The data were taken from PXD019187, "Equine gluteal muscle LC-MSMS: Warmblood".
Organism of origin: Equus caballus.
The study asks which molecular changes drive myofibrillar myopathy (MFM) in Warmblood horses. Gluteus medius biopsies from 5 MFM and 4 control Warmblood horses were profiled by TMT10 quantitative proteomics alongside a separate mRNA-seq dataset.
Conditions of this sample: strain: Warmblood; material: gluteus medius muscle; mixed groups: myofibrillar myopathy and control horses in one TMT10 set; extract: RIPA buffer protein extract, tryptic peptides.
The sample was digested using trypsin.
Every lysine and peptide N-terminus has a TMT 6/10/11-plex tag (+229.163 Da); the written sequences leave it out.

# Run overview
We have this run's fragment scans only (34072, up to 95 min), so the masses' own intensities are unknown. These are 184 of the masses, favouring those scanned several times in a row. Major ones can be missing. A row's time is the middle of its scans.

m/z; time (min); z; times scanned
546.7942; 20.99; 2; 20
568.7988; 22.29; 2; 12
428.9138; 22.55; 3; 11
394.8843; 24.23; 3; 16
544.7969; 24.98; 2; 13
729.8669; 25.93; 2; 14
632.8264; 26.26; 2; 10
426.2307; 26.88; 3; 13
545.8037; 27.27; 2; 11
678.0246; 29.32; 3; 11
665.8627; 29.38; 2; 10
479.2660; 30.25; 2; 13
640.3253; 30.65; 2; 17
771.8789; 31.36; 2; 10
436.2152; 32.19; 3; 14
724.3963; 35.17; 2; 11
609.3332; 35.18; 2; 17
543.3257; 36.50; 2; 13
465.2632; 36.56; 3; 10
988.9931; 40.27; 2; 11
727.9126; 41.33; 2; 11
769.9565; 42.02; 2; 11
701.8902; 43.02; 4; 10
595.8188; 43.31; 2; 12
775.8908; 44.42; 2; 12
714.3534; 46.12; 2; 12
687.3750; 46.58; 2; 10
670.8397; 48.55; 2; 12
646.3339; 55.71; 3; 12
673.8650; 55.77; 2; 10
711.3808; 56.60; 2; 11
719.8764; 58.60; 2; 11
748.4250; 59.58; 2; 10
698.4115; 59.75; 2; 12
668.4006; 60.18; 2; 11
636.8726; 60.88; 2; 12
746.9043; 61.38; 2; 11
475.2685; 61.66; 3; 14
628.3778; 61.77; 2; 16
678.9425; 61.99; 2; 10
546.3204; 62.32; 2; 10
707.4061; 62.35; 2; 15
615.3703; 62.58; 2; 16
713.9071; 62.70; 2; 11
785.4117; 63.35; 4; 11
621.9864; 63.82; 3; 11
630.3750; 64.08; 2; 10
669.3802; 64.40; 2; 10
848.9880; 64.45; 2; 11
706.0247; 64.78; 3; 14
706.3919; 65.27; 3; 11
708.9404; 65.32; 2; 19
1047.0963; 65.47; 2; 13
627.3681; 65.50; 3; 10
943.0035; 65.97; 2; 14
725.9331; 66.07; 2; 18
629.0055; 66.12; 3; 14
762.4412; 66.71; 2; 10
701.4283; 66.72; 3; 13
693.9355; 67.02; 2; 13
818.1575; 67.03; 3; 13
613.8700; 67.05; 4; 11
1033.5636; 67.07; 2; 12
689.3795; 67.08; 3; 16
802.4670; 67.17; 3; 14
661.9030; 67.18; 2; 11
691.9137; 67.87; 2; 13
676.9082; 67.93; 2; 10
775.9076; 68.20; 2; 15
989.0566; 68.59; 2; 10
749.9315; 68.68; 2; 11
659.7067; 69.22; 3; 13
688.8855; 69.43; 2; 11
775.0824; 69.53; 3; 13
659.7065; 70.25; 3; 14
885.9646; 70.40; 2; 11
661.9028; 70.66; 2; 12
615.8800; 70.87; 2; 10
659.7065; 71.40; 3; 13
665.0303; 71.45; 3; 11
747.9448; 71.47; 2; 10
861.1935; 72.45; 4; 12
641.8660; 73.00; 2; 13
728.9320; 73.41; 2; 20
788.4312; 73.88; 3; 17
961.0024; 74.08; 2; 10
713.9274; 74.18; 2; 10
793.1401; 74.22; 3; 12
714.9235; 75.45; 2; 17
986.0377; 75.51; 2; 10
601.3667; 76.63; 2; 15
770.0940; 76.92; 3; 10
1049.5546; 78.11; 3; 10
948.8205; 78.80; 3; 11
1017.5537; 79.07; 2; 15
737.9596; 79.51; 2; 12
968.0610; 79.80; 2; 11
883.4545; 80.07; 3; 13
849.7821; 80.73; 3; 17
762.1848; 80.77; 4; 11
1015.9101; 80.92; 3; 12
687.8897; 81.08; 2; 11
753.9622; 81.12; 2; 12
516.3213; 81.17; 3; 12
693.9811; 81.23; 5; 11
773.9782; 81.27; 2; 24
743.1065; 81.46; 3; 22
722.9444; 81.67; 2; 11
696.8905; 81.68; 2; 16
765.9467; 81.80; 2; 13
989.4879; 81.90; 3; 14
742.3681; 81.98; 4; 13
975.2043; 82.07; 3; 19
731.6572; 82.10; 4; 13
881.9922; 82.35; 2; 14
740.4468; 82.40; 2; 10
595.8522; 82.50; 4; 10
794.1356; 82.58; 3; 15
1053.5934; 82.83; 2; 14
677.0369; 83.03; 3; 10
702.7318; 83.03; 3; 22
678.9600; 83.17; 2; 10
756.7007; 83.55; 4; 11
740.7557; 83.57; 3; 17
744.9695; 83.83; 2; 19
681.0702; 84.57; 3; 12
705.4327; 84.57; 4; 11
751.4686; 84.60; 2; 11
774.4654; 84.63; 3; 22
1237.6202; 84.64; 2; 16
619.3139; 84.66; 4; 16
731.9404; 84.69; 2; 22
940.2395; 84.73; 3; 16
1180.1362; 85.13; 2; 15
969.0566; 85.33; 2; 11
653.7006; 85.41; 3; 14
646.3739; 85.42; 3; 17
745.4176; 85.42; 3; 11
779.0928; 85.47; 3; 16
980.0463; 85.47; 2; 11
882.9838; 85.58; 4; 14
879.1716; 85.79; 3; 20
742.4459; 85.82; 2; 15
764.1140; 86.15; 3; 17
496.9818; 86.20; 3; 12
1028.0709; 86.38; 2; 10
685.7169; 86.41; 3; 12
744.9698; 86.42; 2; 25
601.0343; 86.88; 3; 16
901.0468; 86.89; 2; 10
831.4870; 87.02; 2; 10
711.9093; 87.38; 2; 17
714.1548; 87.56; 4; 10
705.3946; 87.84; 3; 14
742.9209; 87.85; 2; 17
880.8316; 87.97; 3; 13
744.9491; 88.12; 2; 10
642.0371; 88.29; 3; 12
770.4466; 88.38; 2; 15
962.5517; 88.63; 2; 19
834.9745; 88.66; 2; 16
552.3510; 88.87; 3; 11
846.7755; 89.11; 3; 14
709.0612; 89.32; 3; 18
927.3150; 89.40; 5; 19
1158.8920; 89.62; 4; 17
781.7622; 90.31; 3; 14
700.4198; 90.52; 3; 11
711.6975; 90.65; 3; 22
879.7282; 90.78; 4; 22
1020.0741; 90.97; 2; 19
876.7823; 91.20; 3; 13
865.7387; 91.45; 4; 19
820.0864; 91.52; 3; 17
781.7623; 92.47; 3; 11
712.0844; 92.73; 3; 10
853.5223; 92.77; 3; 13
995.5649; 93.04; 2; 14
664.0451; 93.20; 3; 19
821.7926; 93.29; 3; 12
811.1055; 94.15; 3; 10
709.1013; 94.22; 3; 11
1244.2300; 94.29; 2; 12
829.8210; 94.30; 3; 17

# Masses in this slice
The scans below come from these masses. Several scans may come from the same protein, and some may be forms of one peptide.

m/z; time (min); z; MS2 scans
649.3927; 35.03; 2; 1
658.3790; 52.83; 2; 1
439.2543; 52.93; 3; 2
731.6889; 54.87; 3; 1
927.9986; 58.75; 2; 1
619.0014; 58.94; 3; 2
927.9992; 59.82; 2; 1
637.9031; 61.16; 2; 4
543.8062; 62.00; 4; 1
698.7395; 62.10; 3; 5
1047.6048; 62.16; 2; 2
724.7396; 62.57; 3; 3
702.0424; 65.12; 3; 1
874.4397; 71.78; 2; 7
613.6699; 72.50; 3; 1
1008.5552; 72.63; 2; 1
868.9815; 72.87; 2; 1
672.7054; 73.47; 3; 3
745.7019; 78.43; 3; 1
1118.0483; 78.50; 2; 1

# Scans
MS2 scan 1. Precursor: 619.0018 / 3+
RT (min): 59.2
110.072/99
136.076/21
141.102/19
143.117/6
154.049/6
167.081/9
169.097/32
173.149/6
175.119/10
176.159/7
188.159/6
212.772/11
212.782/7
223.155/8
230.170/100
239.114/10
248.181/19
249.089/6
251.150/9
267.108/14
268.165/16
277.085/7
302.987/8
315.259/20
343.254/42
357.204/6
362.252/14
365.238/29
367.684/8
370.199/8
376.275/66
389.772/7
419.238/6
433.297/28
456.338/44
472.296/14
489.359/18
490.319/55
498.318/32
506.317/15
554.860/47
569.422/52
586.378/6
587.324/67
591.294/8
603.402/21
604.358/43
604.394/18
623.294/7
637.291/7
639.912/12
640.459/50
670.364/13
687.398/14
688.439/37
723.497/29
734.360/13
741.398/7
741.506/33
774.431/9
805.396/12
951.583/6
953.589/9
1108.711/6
Peak labels: 230.170 [intact tag] | 315.259 [a1] | 343.254 [b1] | 376.275 [y1] | 433.297 [y2] | 456.338 [b2] | 490.319 [y3] | 569.422 [b3] | 604.358 [y4] | 640.459 [b4] | 687.398 [y5-CH4SO] | 723.497 [b5-H2O] | 741.506 [b5] | 774.431 [y6-CH4SO] | 953.589 [b7-CH4SO]
Peptide call: LILATM[Oxidation]ESM[Oxidation]NGGK
Confidence: 0.99
Could also be: none

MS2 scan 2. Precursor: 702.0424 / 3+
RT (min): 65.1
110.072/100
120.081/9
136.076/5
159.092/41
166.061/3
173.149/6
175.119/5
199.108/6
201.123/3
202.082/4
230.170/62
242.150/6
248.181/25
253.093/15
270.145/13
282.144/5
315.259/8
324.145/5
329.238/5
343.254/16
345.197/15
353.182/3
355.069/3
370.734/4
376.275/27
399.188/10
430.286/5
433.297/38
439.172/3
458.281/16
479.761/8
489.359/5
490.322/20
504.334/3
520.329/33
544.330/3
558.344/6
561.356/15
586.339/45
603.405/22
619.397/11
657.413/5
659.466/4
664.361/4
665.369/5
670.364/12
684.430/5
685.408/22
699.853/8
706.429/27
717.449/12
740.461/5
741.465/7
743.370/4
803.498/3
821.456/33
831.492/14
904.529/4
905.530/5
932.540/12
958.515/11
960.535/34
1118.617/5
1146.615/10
Peak labels: 110.072 [imm. H] | 120.081 [imm. F] | 159.092 [imm. W] | 230.170 [intact tag] | 253.093 [internal HD] | 315.259 [a1] | 324.145 [internal WH] | 343.254 [b1] | 376.275 [y1] | 433.297 [y2] | 439.172 [internal WHD] | 479.761 [y7++] | 490.322 [b2] | 520.329 [y3] | 603.405 [b3] | 619.397 [y4] | 699.853 [b9++] | 706.429 [y5] | 717.449 [b4] | 743.370 [b10++] | 803.498 [a5] | 821.456 [y6] | 831.492 [b5] | 932.540 [a6] | 958.515 [y7] | 960.535 [b6] | 1118.617 [a7] | 1146.615 [b7]
Peptide call: IFINNEWHDSVSGK
Confidence: 0.99
Could also be: none

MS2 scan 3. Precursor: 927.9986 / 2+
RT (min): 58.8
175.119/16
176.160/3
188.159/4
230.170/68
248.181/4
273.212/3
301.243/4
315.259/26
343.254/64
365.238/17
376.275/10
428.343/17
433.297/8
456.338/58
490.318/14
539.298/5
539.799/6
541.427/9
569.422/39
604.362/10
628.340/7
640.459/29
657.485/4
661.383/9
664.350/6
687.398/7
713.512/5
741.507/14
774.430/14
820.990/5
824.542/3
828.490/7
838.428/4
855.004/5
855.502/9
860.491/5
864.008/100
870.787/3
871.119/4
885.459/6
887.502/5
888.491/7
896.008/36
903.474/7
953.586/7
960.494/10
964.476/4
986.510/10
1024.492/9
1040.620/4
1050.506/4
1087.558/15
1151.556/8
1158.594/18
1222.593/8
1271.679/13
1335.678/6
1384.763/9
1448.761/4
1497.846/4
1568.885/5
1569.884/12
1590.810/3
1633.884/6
The same neutral mass as scan 1, at another charge and at about the same time. The peaks in common include that scan's b2, b3, b4, b5, y1, y2, y3 and y4.
Peak labels: 230.170 [intact tag] | 315.259 [a1] | 343.254 [b1] | 376.275 [y1] | 428.343 [a2] | 433.297 [y2] | 456.338 [b2] | 490.318 [y3] | 541.427 [a3] | 569.422 [b3] | 604.362 [y4] | 640.459 [b4] | 687.398 [y5-CH4SO] | 713.512 [a5] | 741.507 [b5] | 774.430 [y6-CH4SO] | 824.542 [b6-CH4SO] | 838.428 [y6] | 896.008 [prec-CH4SO++] | 903.474 [y7-CH4SO] | 953.586 [b7-CH4SO] | 1040.620 [b8-CH4SO] | 1050.506 [y8-CH4SO] | 1151.556 [y9-CH4SO] | 1222.593 [y10-CH4SO] | 1335.678 [y11-CH4SO] | 1448.761 [y12-CH4SO]
Peptide call: LILATM[Oxidation]ESM[Oxidation]NGGK
Confidence: 0.99
Could also be: none

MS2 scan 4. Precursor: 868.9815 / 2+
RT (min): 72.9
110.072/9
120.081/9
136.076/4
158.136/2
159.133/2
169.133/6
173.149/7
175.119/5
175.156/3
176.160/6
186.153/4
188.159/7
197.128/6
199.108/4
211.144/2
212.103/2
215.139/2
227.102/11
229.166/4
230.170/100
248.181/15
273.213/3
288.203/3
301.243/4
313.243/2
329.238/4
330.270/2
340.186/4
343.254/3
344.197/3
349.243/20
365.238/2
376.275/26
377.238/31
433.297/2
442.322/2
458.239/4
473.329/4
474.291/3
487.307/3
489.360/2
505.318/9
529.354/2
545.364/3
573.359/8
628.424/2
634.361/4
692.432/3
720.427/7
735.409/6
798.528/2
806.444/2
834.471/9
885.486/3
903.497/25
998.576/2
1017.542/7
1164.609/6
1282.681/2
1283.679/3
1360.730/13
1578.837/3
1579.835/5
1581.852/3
Peak labels: 120.081 [imm. F] | 169.133 [internal PV-CO] | 197.128 [internal PV] | 212.103 [internal NP] | 230.170 [intact tag] | 344.197 [internal PVF] | 349.243 [a1] | 376.275 [y1] | 377.238 [b1] | 458.239 [internal PVFN] | 474.291 [b2] | 487.307 [y2-H2O] | 505.318 [y2] | 545.364 [a3] | 573.359 [b3] | 634.361 [y3] | 692.432 [a4] | 720.427 [b4] | 735.409 [y4] | 806.444 [y5] | 834.471 [b5] | 885.486 [y6-H2O] | 903.497 [y6] | 1017.542 [y7] | 1164.609 [y8] | 1360.730 [y10]
Peptide call: FPVFNPATEEK
Confidence: 0.99
Could also be: none

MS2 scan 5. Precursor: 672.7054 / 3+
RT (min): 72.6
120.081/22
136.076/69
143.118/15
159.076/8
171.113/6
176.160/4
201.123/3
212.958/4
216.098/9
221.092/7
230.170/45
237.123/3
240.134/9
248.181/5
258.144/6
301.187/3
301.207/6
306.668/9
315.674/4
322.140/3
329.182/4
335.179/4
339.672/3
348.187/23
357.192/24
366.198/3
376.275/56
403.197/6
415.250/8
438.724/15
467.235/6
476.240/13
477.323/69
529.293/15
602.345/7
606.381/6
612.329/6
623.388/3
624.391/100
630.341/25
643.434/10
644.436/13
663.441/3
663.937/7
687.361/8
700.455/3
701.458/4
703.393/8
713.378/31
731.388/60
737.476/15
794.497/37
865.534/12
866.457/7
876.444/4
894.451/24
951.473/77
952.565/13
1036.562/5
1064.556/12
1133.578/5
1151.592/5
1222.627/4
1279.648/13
Peak labels: 120.081 [imm. F] | 136.076 [imm. Y] | 143.118 [internal GL-CO] | 159.076 [internal SA] | 171.113 [internal GL] | 201.123 [internal LS] | 216.098 [internal NT] | 221.092 [internal YG] | 230.170 [intact tag] | 240.134 [internal GLS-H2O] | 258.144 [internal GLS] | 301.207 [b1] | 322.140 [internal TYG] | 329.182 [internal GLSA] | 376.275 [y1] | 415.250 [b2] | 477.323 [y2] | 529.293 [b3] | 602.345 [a4] | 606.381 [y3-H2O] | 612.329 [b4-H2O] | 624.391 [y3] | 630.341 [b4] | 703.393 [a5] | 713.378 [b5-H2O] | 731.388 [b5] | 737.476 [y4] | 794.497 [y5] | 865.534 [y6] | 866.457 [a6] | 876.444 [b6-H2O] | 894.451 [b6] | 951.473 [b7] | 952.565 [y7] | 1036.562 [a8] | 1064.556 [b8] | 1133.578 [b9-H2O] | 1151.592 [b9] | 1222.627 [b10] | 1279.648 [b11]
Peptide call: ANNTTYGLSAGIFTK
Confidence: 0.99
Could also be: none

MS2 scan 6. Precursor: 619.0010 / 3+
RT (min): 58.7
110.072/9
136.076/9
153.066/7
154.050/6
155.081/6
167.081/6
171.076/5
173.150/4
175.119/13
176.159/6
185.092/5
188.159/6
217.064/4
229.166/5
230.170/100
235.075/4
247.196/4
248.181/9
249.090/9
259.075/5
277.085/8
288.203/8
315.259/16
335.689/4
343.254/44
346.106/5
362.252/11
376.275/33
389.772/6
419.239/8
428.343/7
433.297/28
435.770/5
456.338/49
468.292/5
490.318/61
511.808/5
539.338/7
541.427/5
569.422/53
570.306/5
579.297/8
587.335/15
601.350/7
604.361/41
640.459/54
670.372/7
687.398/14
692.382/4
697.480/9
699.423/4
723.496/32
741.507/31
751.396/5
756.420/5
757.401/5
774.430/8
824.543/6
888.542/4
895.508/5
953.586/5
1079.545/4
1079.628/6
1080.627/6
Same neutral mass as scan 3, in a different charge state and at about the same time. The peaks in common include scan 3's b2, b3, b4, b5, y1, y2, y3 and y4.
Peak labels: 217.064 [internal SM[Oxidation]-H2O] | 230.170 [intact tag] | 235.075 [internal SM[Oxidation]] | 249.090 [internal TM[Oxidation]] | 259.075 [internal M[Oxidation]E-H2O] | 277.085 [internal M[Oxidation]E] | 315.259 [a1] | 343.254 [b1] | 376.275 [y1] | 428.343 [a2] | 433.297 [y2] | 456.338 [b2] | 490.318 [y3] | 541.427 [a3] | 569.422 [b3] | 587.335 [y4-NH3] | 604.361 [y4] | 640.459 [b4] | 687.398 [y5-CH4SO] | 723.496 [b5-H2O] | 741.507 [b5] | 751.396 [y5] | 774.430 [y6-CH4SO] | 824.543 [b6-CH4SO] | 888.542 [b6] | 953.586 [b7-CH4SO]
Peptide call: LILATM[Oxidation]ESM[Oxidation]NGGK
Confidence: 0.99
Could also be: none

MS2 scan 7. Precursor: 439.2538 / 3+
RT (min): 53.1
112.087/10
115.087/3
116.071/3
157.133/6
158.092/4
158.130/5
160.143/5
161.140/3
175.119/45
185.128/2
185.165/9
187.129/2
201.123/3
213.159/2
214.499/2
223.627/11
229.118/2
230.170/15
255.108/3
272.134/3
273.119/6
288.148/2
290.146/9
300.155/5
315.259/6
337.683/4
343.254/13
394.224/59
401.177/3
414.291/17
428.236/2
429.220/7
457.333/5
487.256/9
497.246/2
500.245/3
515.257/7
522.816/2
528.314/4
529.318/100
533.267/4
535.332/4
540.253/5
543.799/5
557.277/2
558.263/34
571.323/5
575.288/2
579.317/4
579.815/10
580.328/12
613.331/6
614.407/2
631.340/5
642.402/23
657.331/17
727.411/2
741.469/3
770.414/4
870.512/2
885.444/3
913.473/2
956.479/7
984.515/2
Peak labels: 112.087 [imm. R-NH3] | 158.092 [y1-NH3] | 175.119 [y1] | 185.165 [internal LV-CO] | 201.123 [internal DL-CO] | 213.159 [internal LV] | 223.627 [y3++] | 229.118 [internal DL] | 230.170 [intact tag] | 272.134 [y2-H2O] | 273.119 [y2-NH3] | 288.148 [y4++] | 290.146 [y2] | 300.155 [internal ADL] | 315.259 [a1] | 337.683 [y5++] | 343.254 [b1] | 394.224 [y6++] | 401.177 [internal ERD] | 414.291 [b2] | 428.236 [y3-H2O] | 429.220 [y3-NH3] | 487.256 [y8++] | 500.245 [internal VERD] | 529.318 [b3] | 557.277 [y4-H2O] | 558.263 [y4-NH3] | 571.323 [b8++] | 575.288 [y4] | 614.407 [a4] | 642.402 [b4] | 657.331 [y5-NH3] | 741.469 [b5] | 770.414 [y6-NH3] | 870.512 [b6] | 885.444 [y7-NH3] | 956.479 [y8-NH3]
Peptide call: LADLVERDR
Confidence: 0.99
Could also be: none

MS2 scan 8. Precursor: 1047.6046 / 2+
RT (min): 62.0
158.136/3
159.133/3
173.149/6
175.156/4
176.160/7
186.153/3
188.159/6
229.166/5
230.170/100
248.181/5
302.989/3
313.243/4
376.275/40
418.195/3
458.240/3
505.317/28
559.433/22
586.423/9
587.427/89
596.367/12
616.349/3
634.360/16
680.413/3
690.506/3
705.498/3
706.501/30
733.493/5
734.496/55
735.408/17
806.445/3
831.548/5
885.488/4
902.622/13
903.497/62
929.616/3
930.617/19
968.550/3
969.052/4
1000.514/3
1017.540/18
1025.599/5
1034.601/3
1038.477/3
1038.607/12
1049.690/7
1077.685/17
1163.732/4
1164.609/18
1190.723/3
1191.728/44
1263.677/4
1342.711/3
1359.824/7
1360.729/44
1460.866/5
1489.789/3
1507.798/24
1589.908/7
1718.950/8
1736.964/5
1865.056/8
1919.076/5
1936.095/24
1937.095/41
Against scan 4, this peptide measures about 357.25 Da heavier. The peaks in common include that scan's y2, y3, y4, y5, y6, y7, y8 and y10. Shifted by that mass: scan 4's b1 to 734.496 (b2 here), b2 to 831.548 (b3 here), b3 to 930.617 (b4 here), b4 to 1077.685 (b5 here), b5 to 1191.728 (b6 here).
Peak labels: 230.170 [intact tag] | 376.275 [y1] | 458.240 [internal PVFN] | 505.317 [y2] | 559.433 [a1] | 587.427 [b1] | 596.367 [b6++] | 616.349 [y3-H2O] | 634.360 [y3] | 680.413 [b8++] | 706.501 [a2] | 734.496 [b2] | 735.408 [y4] | 806.445 [y5] | 831.548 [b3] | 885.488 [y6-H2O] | 902.622 [a4] | 903.497 [y6] | 930.617 [b4] | 1000.514 [y7-NH3] | 1017.540 [y7] | 1038.607 [prec-H2O++] | 1049.690 [a5] | 1077.685 [b5] | 1163.732 [a6] | 1164.609 [y8] | 1191.728 [b6] | 1263.677 [y9] | 1342.711 [y10-H2O] | 1359.824 [b8] | 1360.729 [y10] | 1460.866 [b9] | 1489.789 [y11-H2O] | 1507.798 [y11] | 1589.908 [b10] | 1718.950 [b11]
Peptide call: KFPVFNPATEEK
Confidence: 0.99
Could also be: none

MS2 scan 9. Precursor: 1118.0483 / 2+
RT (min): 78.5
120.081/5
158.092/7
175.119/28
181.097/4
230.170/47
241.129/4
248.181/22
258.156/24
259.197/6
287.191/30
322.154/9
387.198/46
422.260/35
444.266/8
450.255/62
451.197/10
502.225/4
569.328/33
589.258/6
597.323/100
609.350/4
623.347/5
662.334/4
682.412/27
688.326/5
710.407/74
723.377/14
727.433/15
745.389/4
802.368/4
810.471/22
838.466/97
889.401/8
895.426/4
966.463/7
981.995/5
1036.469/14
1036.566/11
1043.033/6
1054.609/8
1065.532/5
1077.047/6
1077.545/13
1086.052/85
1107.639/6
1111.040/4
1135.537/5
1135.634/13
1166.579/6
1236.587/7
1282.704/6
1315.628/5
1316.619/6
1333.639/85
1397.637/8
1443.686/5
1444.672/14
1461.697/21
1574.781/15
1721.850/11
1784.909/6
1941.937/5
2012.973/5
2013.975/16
Peak labels: 120.081 [imm. F] | 158.092 [y1-NH3] | 175.119 [y1] | 230.170 [intact tag] | 258.156 [y2-CH4SO] | 259.197 [a1] | 287.191 [b1] | 322.154 [y2] | 387.198 [y3-CH4SO] | 422.260 [a2] | 450.255 [b2] | 451.197 [y3] | 502.225 [y4-CH4SO] | 569.328 [a3] | 589.258 [y5-CH4SO] | 597.323 [b3] | 682.412 [a4] | 688.326 [y6-CH4SO] | 710.407 [b4] | 802.368 [y7-CH4SO] | 810.471 [a5] | 838.466 [b5] | 889.401 [y8-CH4SO] | 1036.469 [y9-CH4SO] | 1036.566 [b7] | 1086.052 [prec-CH4SO++] | 1107.639 [a8] | 1135.537 [y10-CH4SO] | 1135.634 [b8] | 1236.587 [y11-CH4SO] | 1282.704 [b9] | 1333.639 [y12-CH4SO] | 1397.637 [y12] | 1461.697 [y13-CH4SO] | 1574.781 [y14-CH4SO] | 1721.850 [y15-CH4SO] | 1784.909 [b14]
Peptide call: GYFIQPTVFSNVSDEM[Oxidation]R
Confidence: 0.99
Could also be: none

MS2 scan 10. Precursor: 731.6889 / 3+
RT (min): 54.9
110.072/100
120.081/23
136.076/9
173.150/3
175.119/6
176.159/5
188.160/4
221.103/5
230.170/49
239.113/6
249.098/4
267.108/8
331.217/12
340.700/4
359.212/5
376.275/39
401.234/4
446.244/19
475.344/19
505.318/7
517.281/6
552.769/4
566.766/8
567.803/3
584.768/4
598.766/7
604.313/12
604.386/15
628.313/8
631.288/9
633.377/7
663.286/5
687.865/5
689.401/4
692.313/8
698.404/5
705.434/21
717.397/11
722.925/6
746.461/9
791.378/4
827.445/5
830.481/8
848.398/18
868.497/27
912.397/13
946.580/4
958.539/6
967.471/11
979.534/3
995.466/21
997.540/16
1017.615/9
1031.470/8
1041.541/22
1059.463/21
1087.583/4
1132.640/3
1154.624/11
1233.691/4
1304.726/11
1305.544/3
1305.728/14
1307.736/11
Peak labels: 110.072 [imm. H] | 120.081 [imm. F] | 136.076 [imm. Y] | 230.170 [intact tag] | 239.113 [internal HE-CO] | 249.098 [internal HE-H2O] | 267.108 [internal HE] | 331.217 [a1] | 359.212 [b1] | 376.275 [y1] | 475.344 [y2] | 567.803 [y7++] | 598.766 [b8++] | 604.386 [y3] | 628.313 [b4-CH4SO] | 663.286 [b9++] | 692.313 [b4] | 705.434 [y4] | 791.378 [b5-CH4SO] | 848.398 [b6-CH4SO] | 868.497 [y5] | 912.397 [b6] | 979.534 [y6-H2O] | 995.466 [b7-CH4SO] | 997.540 [y6] | 1031.470 [a7] | 1059.463 [b7]
Peptide call: EM[Oxidation]GEYGFHEYTEVK
Confidence: 0.99
Could also be: none

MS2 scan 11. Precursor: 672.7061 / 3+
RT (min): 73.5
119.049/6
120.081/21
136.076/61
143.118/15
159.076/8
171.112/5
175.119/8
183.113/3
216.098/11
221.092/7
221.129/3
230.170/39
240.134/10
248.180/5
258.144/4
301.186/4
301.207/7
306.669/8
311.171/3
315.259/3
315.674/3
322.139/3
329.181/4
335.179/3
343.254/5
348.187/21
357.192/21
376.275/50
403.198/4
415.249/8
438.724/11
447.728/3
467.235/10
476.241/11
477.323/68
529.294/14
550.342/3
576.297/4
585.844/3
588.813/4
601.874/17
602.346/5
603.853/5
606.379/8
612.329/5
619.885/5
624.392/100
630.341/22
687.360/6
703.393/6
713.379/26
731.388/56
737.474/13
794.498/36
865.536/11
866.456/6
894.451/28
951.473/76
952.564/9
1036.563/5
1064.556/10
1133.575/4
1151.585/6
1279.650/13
The same precursor as scan 5. Shared peaks include scan 5's b11, y1, y2, y3, y4, y5, y6 and y7.
Peak labels: 120.081 [imm. F] | 136.076 [imm. Y] | 143.118 [internal GL-CO] | 159.076 [internal SA] | 171.112 [internal GL] | 216.098 [internal NT] | 221.092 [internal YG] | 230.170 [intact tag] | 240.134 [internal GLS-H2O] | 258.144 [internal GLS] | 301.207 [b1] | 322.139 [internal TYG] | 329.181 [internal GLSA] | 376.275 [y1] | 415.249 [b2] | 477.323 [y2] | 529.294 [b3] | 602.346 [a4] | 606.379 [y3-H2O] | 612.329 [b4-H2O] | 624.392 [y3] | 630.341 [b4] | 703.393 [a5] | 713.379 [b5-H2O] | 731.388 [b5] | 737.474 [y4] | 794.498 [y5] | 865.536 [y6] | 866.456 [a6] | 894.451 [b6] | 951.473 [b7] | 952.564 [y7] | 1036.563 [a8] | 1064.556 [b8] | 1133.575 [b9-H2O] | 1151.585 [b9] | 1279.650 [b11]
Peptide call: ANNTTYGLSAGIFTK
Confidence: 0.99
Could also be: none

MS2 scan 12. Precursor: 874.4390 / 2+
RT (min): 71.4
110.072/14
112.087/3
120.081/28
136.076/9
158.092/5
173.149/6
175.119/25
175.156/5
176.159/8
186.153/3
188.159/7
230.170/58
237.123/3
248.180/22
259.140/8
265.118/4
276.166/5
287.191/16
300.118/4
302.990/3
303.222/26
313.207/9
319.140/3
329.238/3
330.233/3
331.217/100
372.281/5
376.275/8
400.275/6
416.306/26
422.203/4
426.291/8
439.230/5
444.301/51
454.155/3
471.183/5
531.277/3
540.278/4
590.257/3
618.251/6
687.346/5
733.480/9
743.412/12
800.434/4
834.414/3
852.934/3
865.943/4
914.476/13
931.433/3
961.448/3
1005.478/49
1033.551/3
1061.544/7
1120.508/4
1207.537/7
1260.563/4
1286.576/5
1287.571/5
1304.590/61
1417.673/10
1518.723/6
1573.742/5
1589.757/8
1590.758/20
Peak labels: 112.087 [imm. R-NH3] | 120.081 [imm. F] | 136.076 [imm. Y] | 158.092 [y1-NH3] | 175.119 [y1] | 230.170 [intact tag] | 237.123 [internal TY-CO] | 259.140 [y2-NH3] | 265.118 [internal TY] | 276.166 [y2] | 300.118 [internal PSD] | 303.222 [a1] | 319.140 [internal GNF] | 331.217 [b1] | 416.306 [a2] | 422.203 [y3-NH3] | 426.291 [b2-H2O] | 439.230 [y3] | 444.301 [b2] | 471.183 [internal PSDGN] | 540.278 [y4] | 618.251 [internal PSDGNF] | 687.346 [y5] | 743.412 [b5] | 800.434 [b6] | 834.414 [y6] | 914.476 [b7] | 931.433 [y7-NH3] | 1005.478 [y8] | 1033.551 [a8] | 1061.544 [b8] | 1120.508 [y9] | 1207.537 [y10] | 1286.576 [y11-H2O] | 1287.571 [y11-NH3] | 1304.590 [y11] | 1417.673 [y12]
Peptide call: TIPSDGNFFTYTR
Confidence: 0.99
Could also be: none

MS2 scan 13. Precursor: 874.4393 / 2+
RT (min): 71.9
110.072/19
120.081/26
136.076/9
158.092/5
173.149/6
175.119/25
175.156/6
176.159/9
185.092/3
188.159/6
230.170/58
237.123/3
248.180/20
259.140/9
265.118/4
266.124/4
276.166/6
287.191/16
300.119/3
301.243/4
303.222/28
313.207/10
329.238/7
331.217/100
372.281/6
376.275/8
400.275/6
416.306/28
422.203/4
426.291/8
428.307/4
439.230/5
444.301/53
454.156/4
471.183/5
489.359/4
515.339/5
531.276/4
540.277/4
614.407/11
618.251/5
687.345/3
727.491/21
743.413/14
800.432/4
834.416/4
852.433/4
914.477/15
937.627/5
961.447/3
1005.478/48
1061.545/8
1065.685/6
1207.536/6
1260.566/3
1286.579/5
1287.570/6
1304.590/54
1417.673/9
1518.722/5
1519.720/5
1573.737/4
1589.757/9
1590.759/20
The same precursor as scan 12. Shared peaks include scan 12's y3, y4, y5, y6, y8, y10, y11 and y12.
Peak labels: 120.081 [imm. F] | 136.076 [imm. Y] | 158.092 [y1-NH3] | 175.119 [y1] | 185.092 [internal PS] | 230.170 [intact tag] | 237.123 [internal TY-CO] | 259.140 [y2-NH3] | 265.118 [internal TY] | 276.166 [y2] | 300.119 [internal PSD] | 303.222 [a1] | 331.217 [b1] | 416.306 [a2] | 422.203 [y3-NH3] | 426.291 [b2-H2O] | 439.230 [y3] | 444.301 [b2] | 471.183 [internal PSDGN] | 540.277 [y4] | 618.251 [internal PSDGNF] | 687.345 [y5] | 743.413 [b5] | 800.432 [b6] | 834.416 [y6] | 914.477 [b7] | 1005.478 [y8] | 1061.545 [b8] | 1207.536 [y10] | 1286.579 [y11-H2O] | 1287.570 [y11-NH3] | 1304.590 [y11] | 1417.673 [y12]
Peptide call: TIPSDGNFFTYTR
Confidence: 0.99
Could also be: none

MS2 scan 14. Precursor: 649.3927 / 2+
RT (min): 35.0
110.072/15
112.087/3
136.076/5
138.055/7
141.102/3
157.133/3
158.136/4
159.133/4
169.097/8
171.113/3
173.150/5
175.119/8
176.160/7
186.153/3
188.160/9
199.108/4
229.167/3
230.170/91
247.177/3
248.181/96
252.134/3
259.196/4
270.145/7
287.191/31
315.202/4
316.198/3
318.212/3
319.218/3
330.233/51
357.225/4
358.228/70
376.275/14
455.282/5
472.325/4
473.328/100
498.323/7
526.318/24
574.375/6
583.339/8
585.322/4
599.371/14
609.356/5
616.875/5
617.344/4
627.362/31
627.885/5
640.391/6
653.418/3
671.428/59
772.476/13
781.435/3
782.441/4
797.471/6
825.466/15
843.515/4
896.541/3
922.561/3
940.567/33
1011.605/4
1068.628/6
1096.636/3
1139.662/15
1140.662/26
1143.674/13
Peak labels: nothing assigned
Peptide call: not identified

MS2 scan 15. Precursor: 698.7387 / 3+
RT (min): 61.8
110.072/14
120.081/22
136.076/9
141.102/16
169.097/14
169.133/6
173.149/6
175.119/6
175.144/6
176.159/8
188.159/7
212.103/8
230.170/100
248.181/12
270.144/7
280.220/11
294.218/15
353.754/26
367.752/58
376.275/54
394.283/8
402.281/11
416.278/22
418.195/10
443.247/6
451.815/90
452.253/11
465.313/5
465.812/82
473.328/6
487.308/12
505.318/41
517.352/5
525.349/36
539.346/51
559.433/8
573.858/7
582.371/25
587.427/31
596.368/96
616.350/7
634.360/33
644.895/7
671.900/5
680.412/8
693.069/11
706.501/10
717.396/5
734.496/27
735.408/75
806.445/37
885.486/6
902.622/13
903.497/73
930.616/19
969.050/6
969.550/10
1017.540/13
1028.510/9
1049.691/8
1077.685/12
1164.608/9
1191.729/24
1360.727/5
Same neutral mass as scan 8, in a different charge state and at about the same time. Shared peaks include scan 8's y2, y3, y4, y5, y6, y7, y8 and y10.
Peak labels: 120.081 [imm. F] | 141.102 [internal PA-CO] | 169.097 [internal PA] | 212.103 [internal NP] | 230.170 [intact tag] | 270.144 [internal PAT] | 294.218 [b1++] | 367.752 [b2++] | 376.275 [y1] | 416.278 [b3++] | 443.247 [y6-H2O++] | 452.253 [y6++] | 465.812 [b4++] | 487.308 [y2-H2O] | 505.318 [y2] | 539.346 [b5++] | 559.433 [a1] | 587.427 [b1] | 596.368 [b6++] | 616.350 [y3-H2O] | 634.360 [y3] | 644.895 [b7++] | 671.900 [b8-NH3++] | 680.412 [b8++] | 693.069 [prec-NH3+++] | 706.501 [a2] | 717.396 [y4-H2O] | 734.496 [b2] | 735.408 [y4] | 806.445 [y5] | 885.486 [y6-H2O] | 902.622 [a4] | 903.497 [y6] | 930.616 [b4] | 1017.540 [y7] | 1049.691 [a5] | 1077.685 [b5] | 1164.608 [y8] | 1191.729 [b6] | 1360.727 [y10]
Peptide call: KFPVFNPATEEK
Confidence: 0.99
Could also be: none

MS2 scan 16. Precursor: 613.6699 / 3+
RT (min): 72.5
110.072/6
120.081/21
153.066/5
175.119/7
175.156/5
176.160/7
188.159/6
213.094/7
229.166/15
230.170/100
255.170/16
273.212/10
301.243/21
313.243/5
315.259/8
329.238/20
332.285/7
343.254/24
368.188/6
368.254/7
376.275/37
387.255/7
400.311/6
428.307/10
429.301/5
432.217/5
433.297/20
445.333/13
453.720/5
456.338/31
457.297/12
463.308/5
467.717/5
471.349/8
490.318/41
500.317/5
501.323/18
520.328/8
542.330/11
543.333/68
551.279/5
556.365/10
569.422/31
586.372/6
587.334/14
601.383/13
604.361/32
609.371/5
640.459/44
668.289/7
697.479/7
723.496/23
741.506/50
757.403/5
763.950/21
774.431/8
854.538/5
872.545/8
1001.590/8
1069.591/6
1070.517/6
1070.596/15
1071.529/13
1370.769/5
Relative to scan 6, this peptide measures about 15.99 Da lighter. Shared peaks include that scan's b2, b3, b4, b5, y1, y2, y3 and y4. Moved by the same mass: that scan's b6 to 872.545.
Peak labels: 230.170 [intact tag] | 315.259 [a1] | 343.254 [b1] | 376.275 [y1] | 433.297 [y2] | 456.338 [b2] | 490.318 [y3] | 569.422 [b3] | 587.334 [y4-NH3] | 604.361 [y4] | 640.459 [b4] | 723.496 [b5-H2O] | 741.506 [b5] | 774.431 [y6-CH4SO] | 854.538 [b6-H2O] | 872.545 [b6] | 1001.590 [b7]
Peptide call: LILATMESM[Oxidation]NGGK
Confidence: 0.99
Could also be: none

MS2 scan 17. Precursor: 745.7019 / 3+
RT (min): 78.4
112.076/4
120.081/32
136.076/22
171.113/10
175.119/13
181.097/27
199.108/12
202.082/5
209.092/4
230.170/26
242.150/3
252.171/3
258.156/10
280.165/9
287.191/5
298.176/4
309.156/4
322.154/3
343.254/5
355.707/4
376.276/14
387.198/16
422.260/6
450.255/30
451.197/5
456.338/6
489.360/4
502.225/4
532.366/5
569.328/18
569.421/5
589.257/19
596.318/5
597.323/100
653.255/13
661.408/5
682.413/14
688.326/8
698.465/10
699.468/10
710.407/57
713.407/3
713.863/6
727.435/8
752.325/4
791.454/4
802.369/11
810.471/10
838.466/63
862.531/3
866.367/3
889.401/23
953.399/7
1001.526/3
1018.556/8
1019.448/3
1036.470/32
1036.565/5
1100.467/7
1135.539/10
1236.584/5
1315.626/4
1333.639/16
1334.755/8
Same neutral mass as scan 9, at another charge and at about the same time. Shared peaks include that scan's b2, b3, b4, b5, b7, y1, y2 and y3.
Peak labels: 120.081 [imm. F] | 136.076 [imm. Y] | 171.113 [internal PT-CO] | 175.119 [y1] | 181.097 [internal PT-H2O] | 199.108 [internal PT] | 202.082 [internal SN] | 230.170 [intact tag] | 242.150 [internal IQ] | 258.156 [y2-CH4SO] | 280.165 [internal PTV-H2O] | 287.191 [b1] | 298.176 [internal PTV] | 322.154 [y2] | 387.198 [y3-CH4SO] | 422.260 [a2] | 450.255 [b2] | 451.197 [y3] | 502.225 [y4-CH4SO] | 569.328 [a3] | 589.257 [y5-CH4SO] | 597.323 [b3] | 653.255 [y5] | 682.413 [a4] | 688.326 [y6-CH4SO] | 710.407 [b4] | 752.325 [y6] | 802.369 [y7-CH4SO] | 810.471 [a5] | 838.466 [b5] | 866.367 [y7] | 889.401 [y8-CH4SO] | 953.399 [y8] | 1018.556 [b7-H2O] | 1036.470 [y9-CH4SO] | 1036.565 [b7] | 1100.467 [y9] | 1135.539 [y10-CH4SO] | 1236.584 [y11-CH4SO] | 1333.639 [y12-CH4SO]
Peptide call: GYFIQPTVFSNVSDEM[Oxidation]R
Confidence: 0.99
Could also be: none

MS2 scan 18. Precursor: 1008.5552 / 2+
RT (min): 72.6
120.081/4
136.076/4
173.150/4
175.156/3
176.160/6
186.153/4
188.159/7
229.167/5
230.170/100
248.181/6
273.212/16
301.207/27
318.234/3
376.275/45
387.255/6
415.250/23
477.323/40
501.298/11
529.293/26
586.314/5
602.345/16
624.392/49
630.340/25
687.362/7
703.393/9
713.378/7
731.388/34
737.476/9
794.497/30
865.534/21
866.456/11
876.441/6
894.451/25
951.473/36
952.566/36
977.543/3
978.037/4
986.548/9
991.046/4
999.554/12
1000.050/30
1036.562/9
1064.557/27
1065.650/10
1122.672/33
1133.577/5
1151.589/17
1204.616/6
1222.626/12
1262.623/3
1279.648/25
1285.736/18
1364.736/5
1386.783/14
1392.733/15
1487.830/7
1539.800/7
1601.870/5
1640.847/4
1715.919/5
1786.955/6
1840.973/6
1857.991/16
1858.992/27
Same neutral mass as scan 11, in a different charge state. Recurring here: that scan's b11, y1, y2, y3, y4, y5, y6 and y7.
Peak labels: 120.081 [imm. F] | 136.076 [imm. Y] | 230.170 [intact tag] | 273.212 [a1] | 301.207 [b1] | 376.275 [y1] | 387.255 [a2] | 415.250 [b2] | 477.323 [y2] | 501.298 [a3] | 529.293 [b3] | 602.345 [a4] | 624.392 [y3] | 630.340 [b4] | 703.393 [a5] | 713.378 [b5-H2O] | 731.388 [b5] | 737.476 [y4] | 794.497 [y5] | 865.534 [y6] | 866.456 [a6] | 876.441 [b6-H2O] | 894.451 [b6] | 951.473 [b7] | 952.566 [y7] | 999.554 [prec-H2O++] | 1000.050 [prec-NH3++] | 1036.562 [a8] | 1064.557 [b8] | 1065.650 [y8] | 1122.672 [y9] | 1133.577 [b9-H2O] | 1151.589 [b9] | 1204.616 [b10-H2O] | 1222.626 [b10] | 1262.623 [b11-NH3] | 1279.648 [b11] | 1285.736 [y10] | 1364.736 [a12] | 1386.783 [y11] | 1392.733 [b12] | 1487.830 [y12] | 1539.800 [b13] | 1601.870 [y13] | 1640.847 [b14] | 1715.919 [y14]
Peptide call: ANNTTYGLSAGIFTK
Confidence: 0.99
Could also be: none

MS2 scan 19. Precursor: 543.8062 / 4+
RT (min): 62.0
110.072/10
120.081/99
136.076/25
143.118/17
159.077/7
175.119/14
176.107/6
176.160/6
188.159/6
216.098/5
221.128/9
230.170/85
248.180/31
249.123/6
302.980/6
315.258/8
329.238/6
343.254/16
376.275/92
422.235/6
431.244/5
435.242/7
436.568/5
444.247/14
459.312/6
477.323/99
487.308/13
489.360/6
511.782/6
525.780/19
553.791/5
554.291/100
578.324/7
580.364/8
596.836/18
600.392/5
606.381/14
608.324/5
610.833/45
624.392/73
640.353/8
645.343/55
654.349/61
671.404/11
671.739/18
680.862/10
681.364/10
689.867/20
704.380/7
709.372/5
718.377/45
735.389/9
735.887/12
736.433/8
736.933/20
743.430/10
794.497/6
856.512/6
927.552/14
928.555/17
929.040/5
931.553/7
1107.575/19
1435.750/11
Against scan 11, the neutral mass is about 156.10 Da heavier. Shared peaks include scan 11's y1, y2, y3 and y5. Shifted by that mass: scan 11's b7 to 1107.575 (b8 here), b11 to 1435.750 (b12 here).
Peak labels: 120.081 [imm. F] | 136.076 [imm. Y] | 159.077 [internal SA] | 216.098 [internal NT] | 221.128 [internal FT-CO] | 230.170 [intact tag] | 249.123 [internal FT] | 376.275 [y1] | 435.242 [b6-H2O++] | 444.247 [b6++] | 459.312 [y2-H2O] | 477.323 [y2] | 525.780 [b7++] | 554.291 [b8++] | 606.381 [y3-H2O] | 610.833 [b9++] | 624.392 [y3] | 645.343 [b10-H2O++] | 654.349 [b10++] | 680.862 [b11-H2O++] | 681.364 [b11-H2O++ isotope] | 689.867 [b11++] | 709.372 [b12-H2O++] | 718.377 [b12++] | 794.497 [y5] | 1107.575 [b8] | 1435.750 [b12]
Peptide call: RANNTTYGLSAGIFTK
Confidence: 0.99
Could also be: none

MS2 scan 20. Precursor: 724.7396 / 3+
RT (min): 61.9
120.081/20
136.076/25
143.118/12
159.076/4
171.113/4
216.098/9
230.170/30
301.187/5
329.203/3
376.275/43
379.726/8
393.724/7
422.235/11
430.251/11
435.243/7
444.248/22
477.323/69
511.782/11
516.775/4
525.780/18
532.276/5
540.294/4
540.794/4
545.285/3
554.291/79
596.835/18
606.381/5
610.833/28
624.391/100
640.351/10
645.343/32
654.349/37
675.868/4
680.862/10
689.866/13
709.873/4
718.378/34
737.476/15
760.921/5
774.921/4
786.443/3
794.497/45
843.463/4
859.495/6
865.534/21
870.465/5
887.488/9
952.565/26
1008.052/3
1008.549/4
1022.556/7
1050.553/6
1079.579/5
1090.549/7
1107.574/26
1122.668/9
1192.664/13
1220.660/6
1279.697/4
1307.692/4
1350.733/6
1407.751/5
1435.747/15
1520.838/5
Same neutral mass as scan 19, at another charge and at about the same time. Shared peaks include scan 19's b10++, b11++, b12, b12++, y1, y2, y3 and y5.
Peak labels: 120.081 [imm. F] | 136.076 [imm. Y] | 143.118 [internal GL-CO] | 159.076 [internal SA] | 171.113 [internal GL] | 216.098 [internal NT] | 230.170 [intact tag] | 376.275 [y1] | 393.724 [b5++] | 435.243 [b6-H2O++] | 444.248 [b6++] | 477.323 [y2] | 516.775 [b7-H2O++] | 525.780 [b7++] | 545.285 [b8-H2O++] | 554.291 [b8++] | 606.381 [y3-H2O] | 610.833 [b9++] | 624.391 [y3] | 645.343 [b10-H2O++] | 654.349 [b10++] | 680.862 [b11-H2O++] | 689.866 [b11++] | 718.378 [b12++] | 737.476 [y4] | 774.921 [b13++] | 786.443 [b5] | 794.497 [y5] | 859.495 [a6] | 865.534 [y6] | 870.465 [b6-NH3] | 887.488 [b6] | 952.565 [y7] | 1022.556 [a7] | 1050.553 [b7] | 1079.579 [a8] | 1090.549 [b8-NH3] | 1107.574 [b8] | 1122.668 [y9] | 1192.664 [a9] | 1220.660 [b9] | 1279.697 [a10] | 1307.692 [b10] | 1407.751 [a12] | 1435.747 [b12]
Peptide call: RANNTTYGLSAGIFTK
Confidence: 0.99
Could also be: none

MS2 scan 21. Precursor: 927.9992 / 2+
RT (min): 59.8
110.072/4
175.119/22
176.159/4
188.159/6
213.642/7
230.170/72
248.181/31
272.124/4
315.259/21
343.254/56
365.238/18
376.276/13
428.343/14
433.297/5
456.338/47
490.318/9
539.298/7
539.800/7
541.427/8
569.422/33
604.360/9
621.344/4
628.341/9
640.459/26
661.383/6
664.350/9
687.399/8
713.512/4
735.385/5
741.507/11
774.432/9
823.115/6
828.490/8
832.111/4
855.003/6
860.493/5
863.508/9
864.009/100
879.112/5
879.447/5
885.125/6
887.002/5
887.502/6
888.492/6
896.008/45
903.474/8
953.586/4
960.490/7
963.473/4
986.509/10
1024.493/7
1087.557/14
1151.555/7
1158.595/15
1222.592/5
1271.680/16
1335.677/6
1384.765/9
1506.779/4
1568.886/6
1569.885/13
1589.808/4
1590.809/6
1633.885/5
Same neutral mass as scan 1, in a different charge state. The peaks in common include that scan's b2, b3, b4, b5, y1, y2, y3 and y4.
Peak labels: 230.170 [intact tag] | 315.259 [a1] | 343.254 [b1] | 376.276 [y1] | 428.343 [a2] | 433.297 [y2] | 456.338 [b2] | 490.318 [y3] | 541.427 [a3] | 569.422 [b3] | 604.360 [y4] | 640.459 [b4] | 687.399 [y5-CH4SO] | 713.512 [a5] | 741.507 [b5] | 774.432 [y6-CH4SO] | 896.008 [prec-CH4SO++] | 903.474 [y7-CH4SO] | 953.586 [b7-CH4SO] | 1151.555 [y9-CH4SO] | 1222.592 [y10-CH4SO] | 1335.677 [y11-CH4SO]
Peptide call: LILATM[Oxidation]ESM[Oxidation]NGGK
Confidence: 0.99
Could also be: none

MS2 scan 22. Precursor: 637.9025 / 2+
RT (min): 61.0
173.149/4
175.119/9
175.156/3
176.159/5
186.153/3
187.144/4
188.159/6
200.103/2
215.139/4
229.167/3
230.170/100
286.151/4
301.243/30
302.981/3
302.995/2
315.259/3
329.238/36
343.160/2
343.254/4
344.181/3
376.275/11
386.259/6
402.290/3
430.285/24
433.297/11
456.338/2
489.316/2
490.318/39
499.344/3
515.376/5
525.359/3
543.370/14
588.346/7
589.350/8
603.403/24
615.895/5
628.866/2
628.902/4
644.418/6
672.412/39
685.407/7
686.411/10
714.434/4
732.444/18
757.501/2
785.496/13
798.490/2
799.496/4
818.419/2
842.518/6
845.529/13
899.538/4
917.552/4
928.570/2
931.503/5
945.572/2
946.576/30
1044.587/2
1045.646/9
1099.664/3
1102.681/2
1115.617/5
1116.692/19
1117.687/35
Peak labels: 187.144 [internal TL-CO] | 215.139 [internal TL] | 230.170 [intact tag] | 301.243 [a1] | 329.238 [b1] | 344.181 [internal TLE] | 376.275 [y1] | 402.290 [a2] | 430.285 [b2] | 433.297 [y2] | 490.318 [y3] | 515.376 [a3] | 525.359 [b3-H2O] | 543.370 [b3] | 603.403 [y4] | 628.902 [prec-H2O++] | 644.418 [a4] | 672.412 [b4] | 714.434 [y5-H2O] | 732.444 [y5] | 757.501 [a5] | 785.496 [b5] | 842.518 [b6] | 845.529 [y6] | 899.538 [b7] | 928.570 [y7-H2O] | 946.576 [y7]
Peptide call: VTLELGGK
Confidence: 0.99
Could also be: none

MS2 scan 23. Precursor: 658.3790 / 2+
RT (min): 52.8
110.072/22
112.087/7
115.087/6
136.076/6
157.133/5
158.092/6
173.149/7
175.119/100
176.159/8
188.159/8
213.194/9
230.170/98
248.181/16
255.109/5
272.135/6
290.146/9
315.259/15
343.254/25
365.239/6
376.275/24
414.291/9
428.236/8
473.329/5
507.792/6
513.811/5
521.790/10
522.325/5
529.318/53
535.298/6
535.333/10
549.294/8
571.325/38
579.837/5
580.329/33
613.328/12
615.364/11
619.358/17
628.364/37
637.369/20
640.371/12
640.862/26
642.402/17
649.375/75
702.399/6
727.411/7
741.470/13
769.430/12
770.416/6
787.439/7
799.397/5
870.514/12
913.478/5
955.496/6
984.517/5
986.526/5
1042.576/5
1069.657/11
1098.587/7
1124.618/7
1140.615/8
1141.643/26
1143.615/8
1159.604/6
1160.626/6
The same neutral mass as scan 7, in a different charge state and at about the same time. The peaks in common include that scan's b2, b3, b4, b5, b6, b8++, y1 and y2.
Peak labels: 112.087 [imm. R-NH3] | 158.092 [y1-NH3] | 175.119 [y1] | 230.170 [intact tag] | 272.135 [y2-H2O] | 290.146 [y2] | 315.259 [a1] | 343.254 [b1] | 414.291 [b2] | 428.236 [y3-H2O] | 513.811 [b7++] | 529.318 [b3] | 571.325 [b8++] | 642.402 [b4] | 649.375 [prec-H2O++] | 741.470 [b5] | 769.430 [y6-H2O] | 770.416 [y6-NH3] | 787.439 [y6] | 870.514 [b6] | 955.496 [y8-H2O] | 1124.618 [b8-NH3] | 1141.643 [b8]
Peptide call: LADLVERDR
Confidence: 0.99
Could also be: none

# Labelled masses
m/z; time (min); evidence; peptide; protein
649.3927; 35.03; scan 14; not assigned; -
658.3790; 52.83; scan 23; LADLVERDR; ALDH1A1
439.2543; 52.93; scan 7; LADLVERDR; ALDH1A1
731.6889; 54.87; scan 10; EM[Oxidation]GEYGFHEYTEVK; ALDH1A1
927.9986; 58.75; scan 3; LILATM[Oxidation]ESM[Oxidation]NGGK; ALDH1A1
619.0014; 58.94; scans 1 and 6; LILATM[Oxidation]ESM[Oxidation]NGGK; ALDH1A1
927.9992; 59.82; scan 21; LILATM[Oxidation]ESM[Oxidation]NGGK; ALDH1A1
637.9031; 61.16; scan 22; VTLELGGK; ALDH1A1 (or a close relative)
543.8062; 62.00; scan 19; RANNTTYGLSAGIFTK; a variant or close relative of ALDH1A1
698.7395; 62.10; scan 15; KFPVFNPATEEK; ALDH1A1
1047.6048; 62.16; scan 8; KFPVFNPATEEK; ALDH1A1
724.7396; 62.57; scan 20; RANNTTYGLSAGIFTK; a variant or close relative of ALDH1A1
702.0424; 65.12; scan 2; IFINNEWHDSVSGK; ALDH1A1
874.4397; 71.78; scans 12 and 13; TIPSDGNFFTYTR; ALDH1A1
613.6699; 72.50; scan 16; LILATMESM[Oxidation]NGGK; ALDH1A1
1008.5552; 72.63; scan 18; ANNTTYGLSAGIFTK; a variant or close relative of ALDH1A1
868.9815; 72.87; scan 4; FPVFNPATEEK; ALDH1A1
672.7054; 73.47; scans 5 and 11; ANNTTYGLSAGIFTK; a variant or close relative of ALDH1A1
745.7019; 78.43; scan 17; GYFIQPTVFSNVSDEM[Oxidation]R; ALDH1A1
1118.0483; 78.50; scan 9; GYFIQPTVFSNVSDEM[Oxidation]R; ALDH1A1

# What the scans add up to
- Scans 1, 2, 3, 4, 5, 6, 7, 8, 9, 10, 11, 12, 13, 15, 16, 17, 18, 19, 20, 21, 22 and 23: 11 peptides of Aldehyde dehydrogenase 1A1 (ALDH1A1, P15437) or of its close relatives.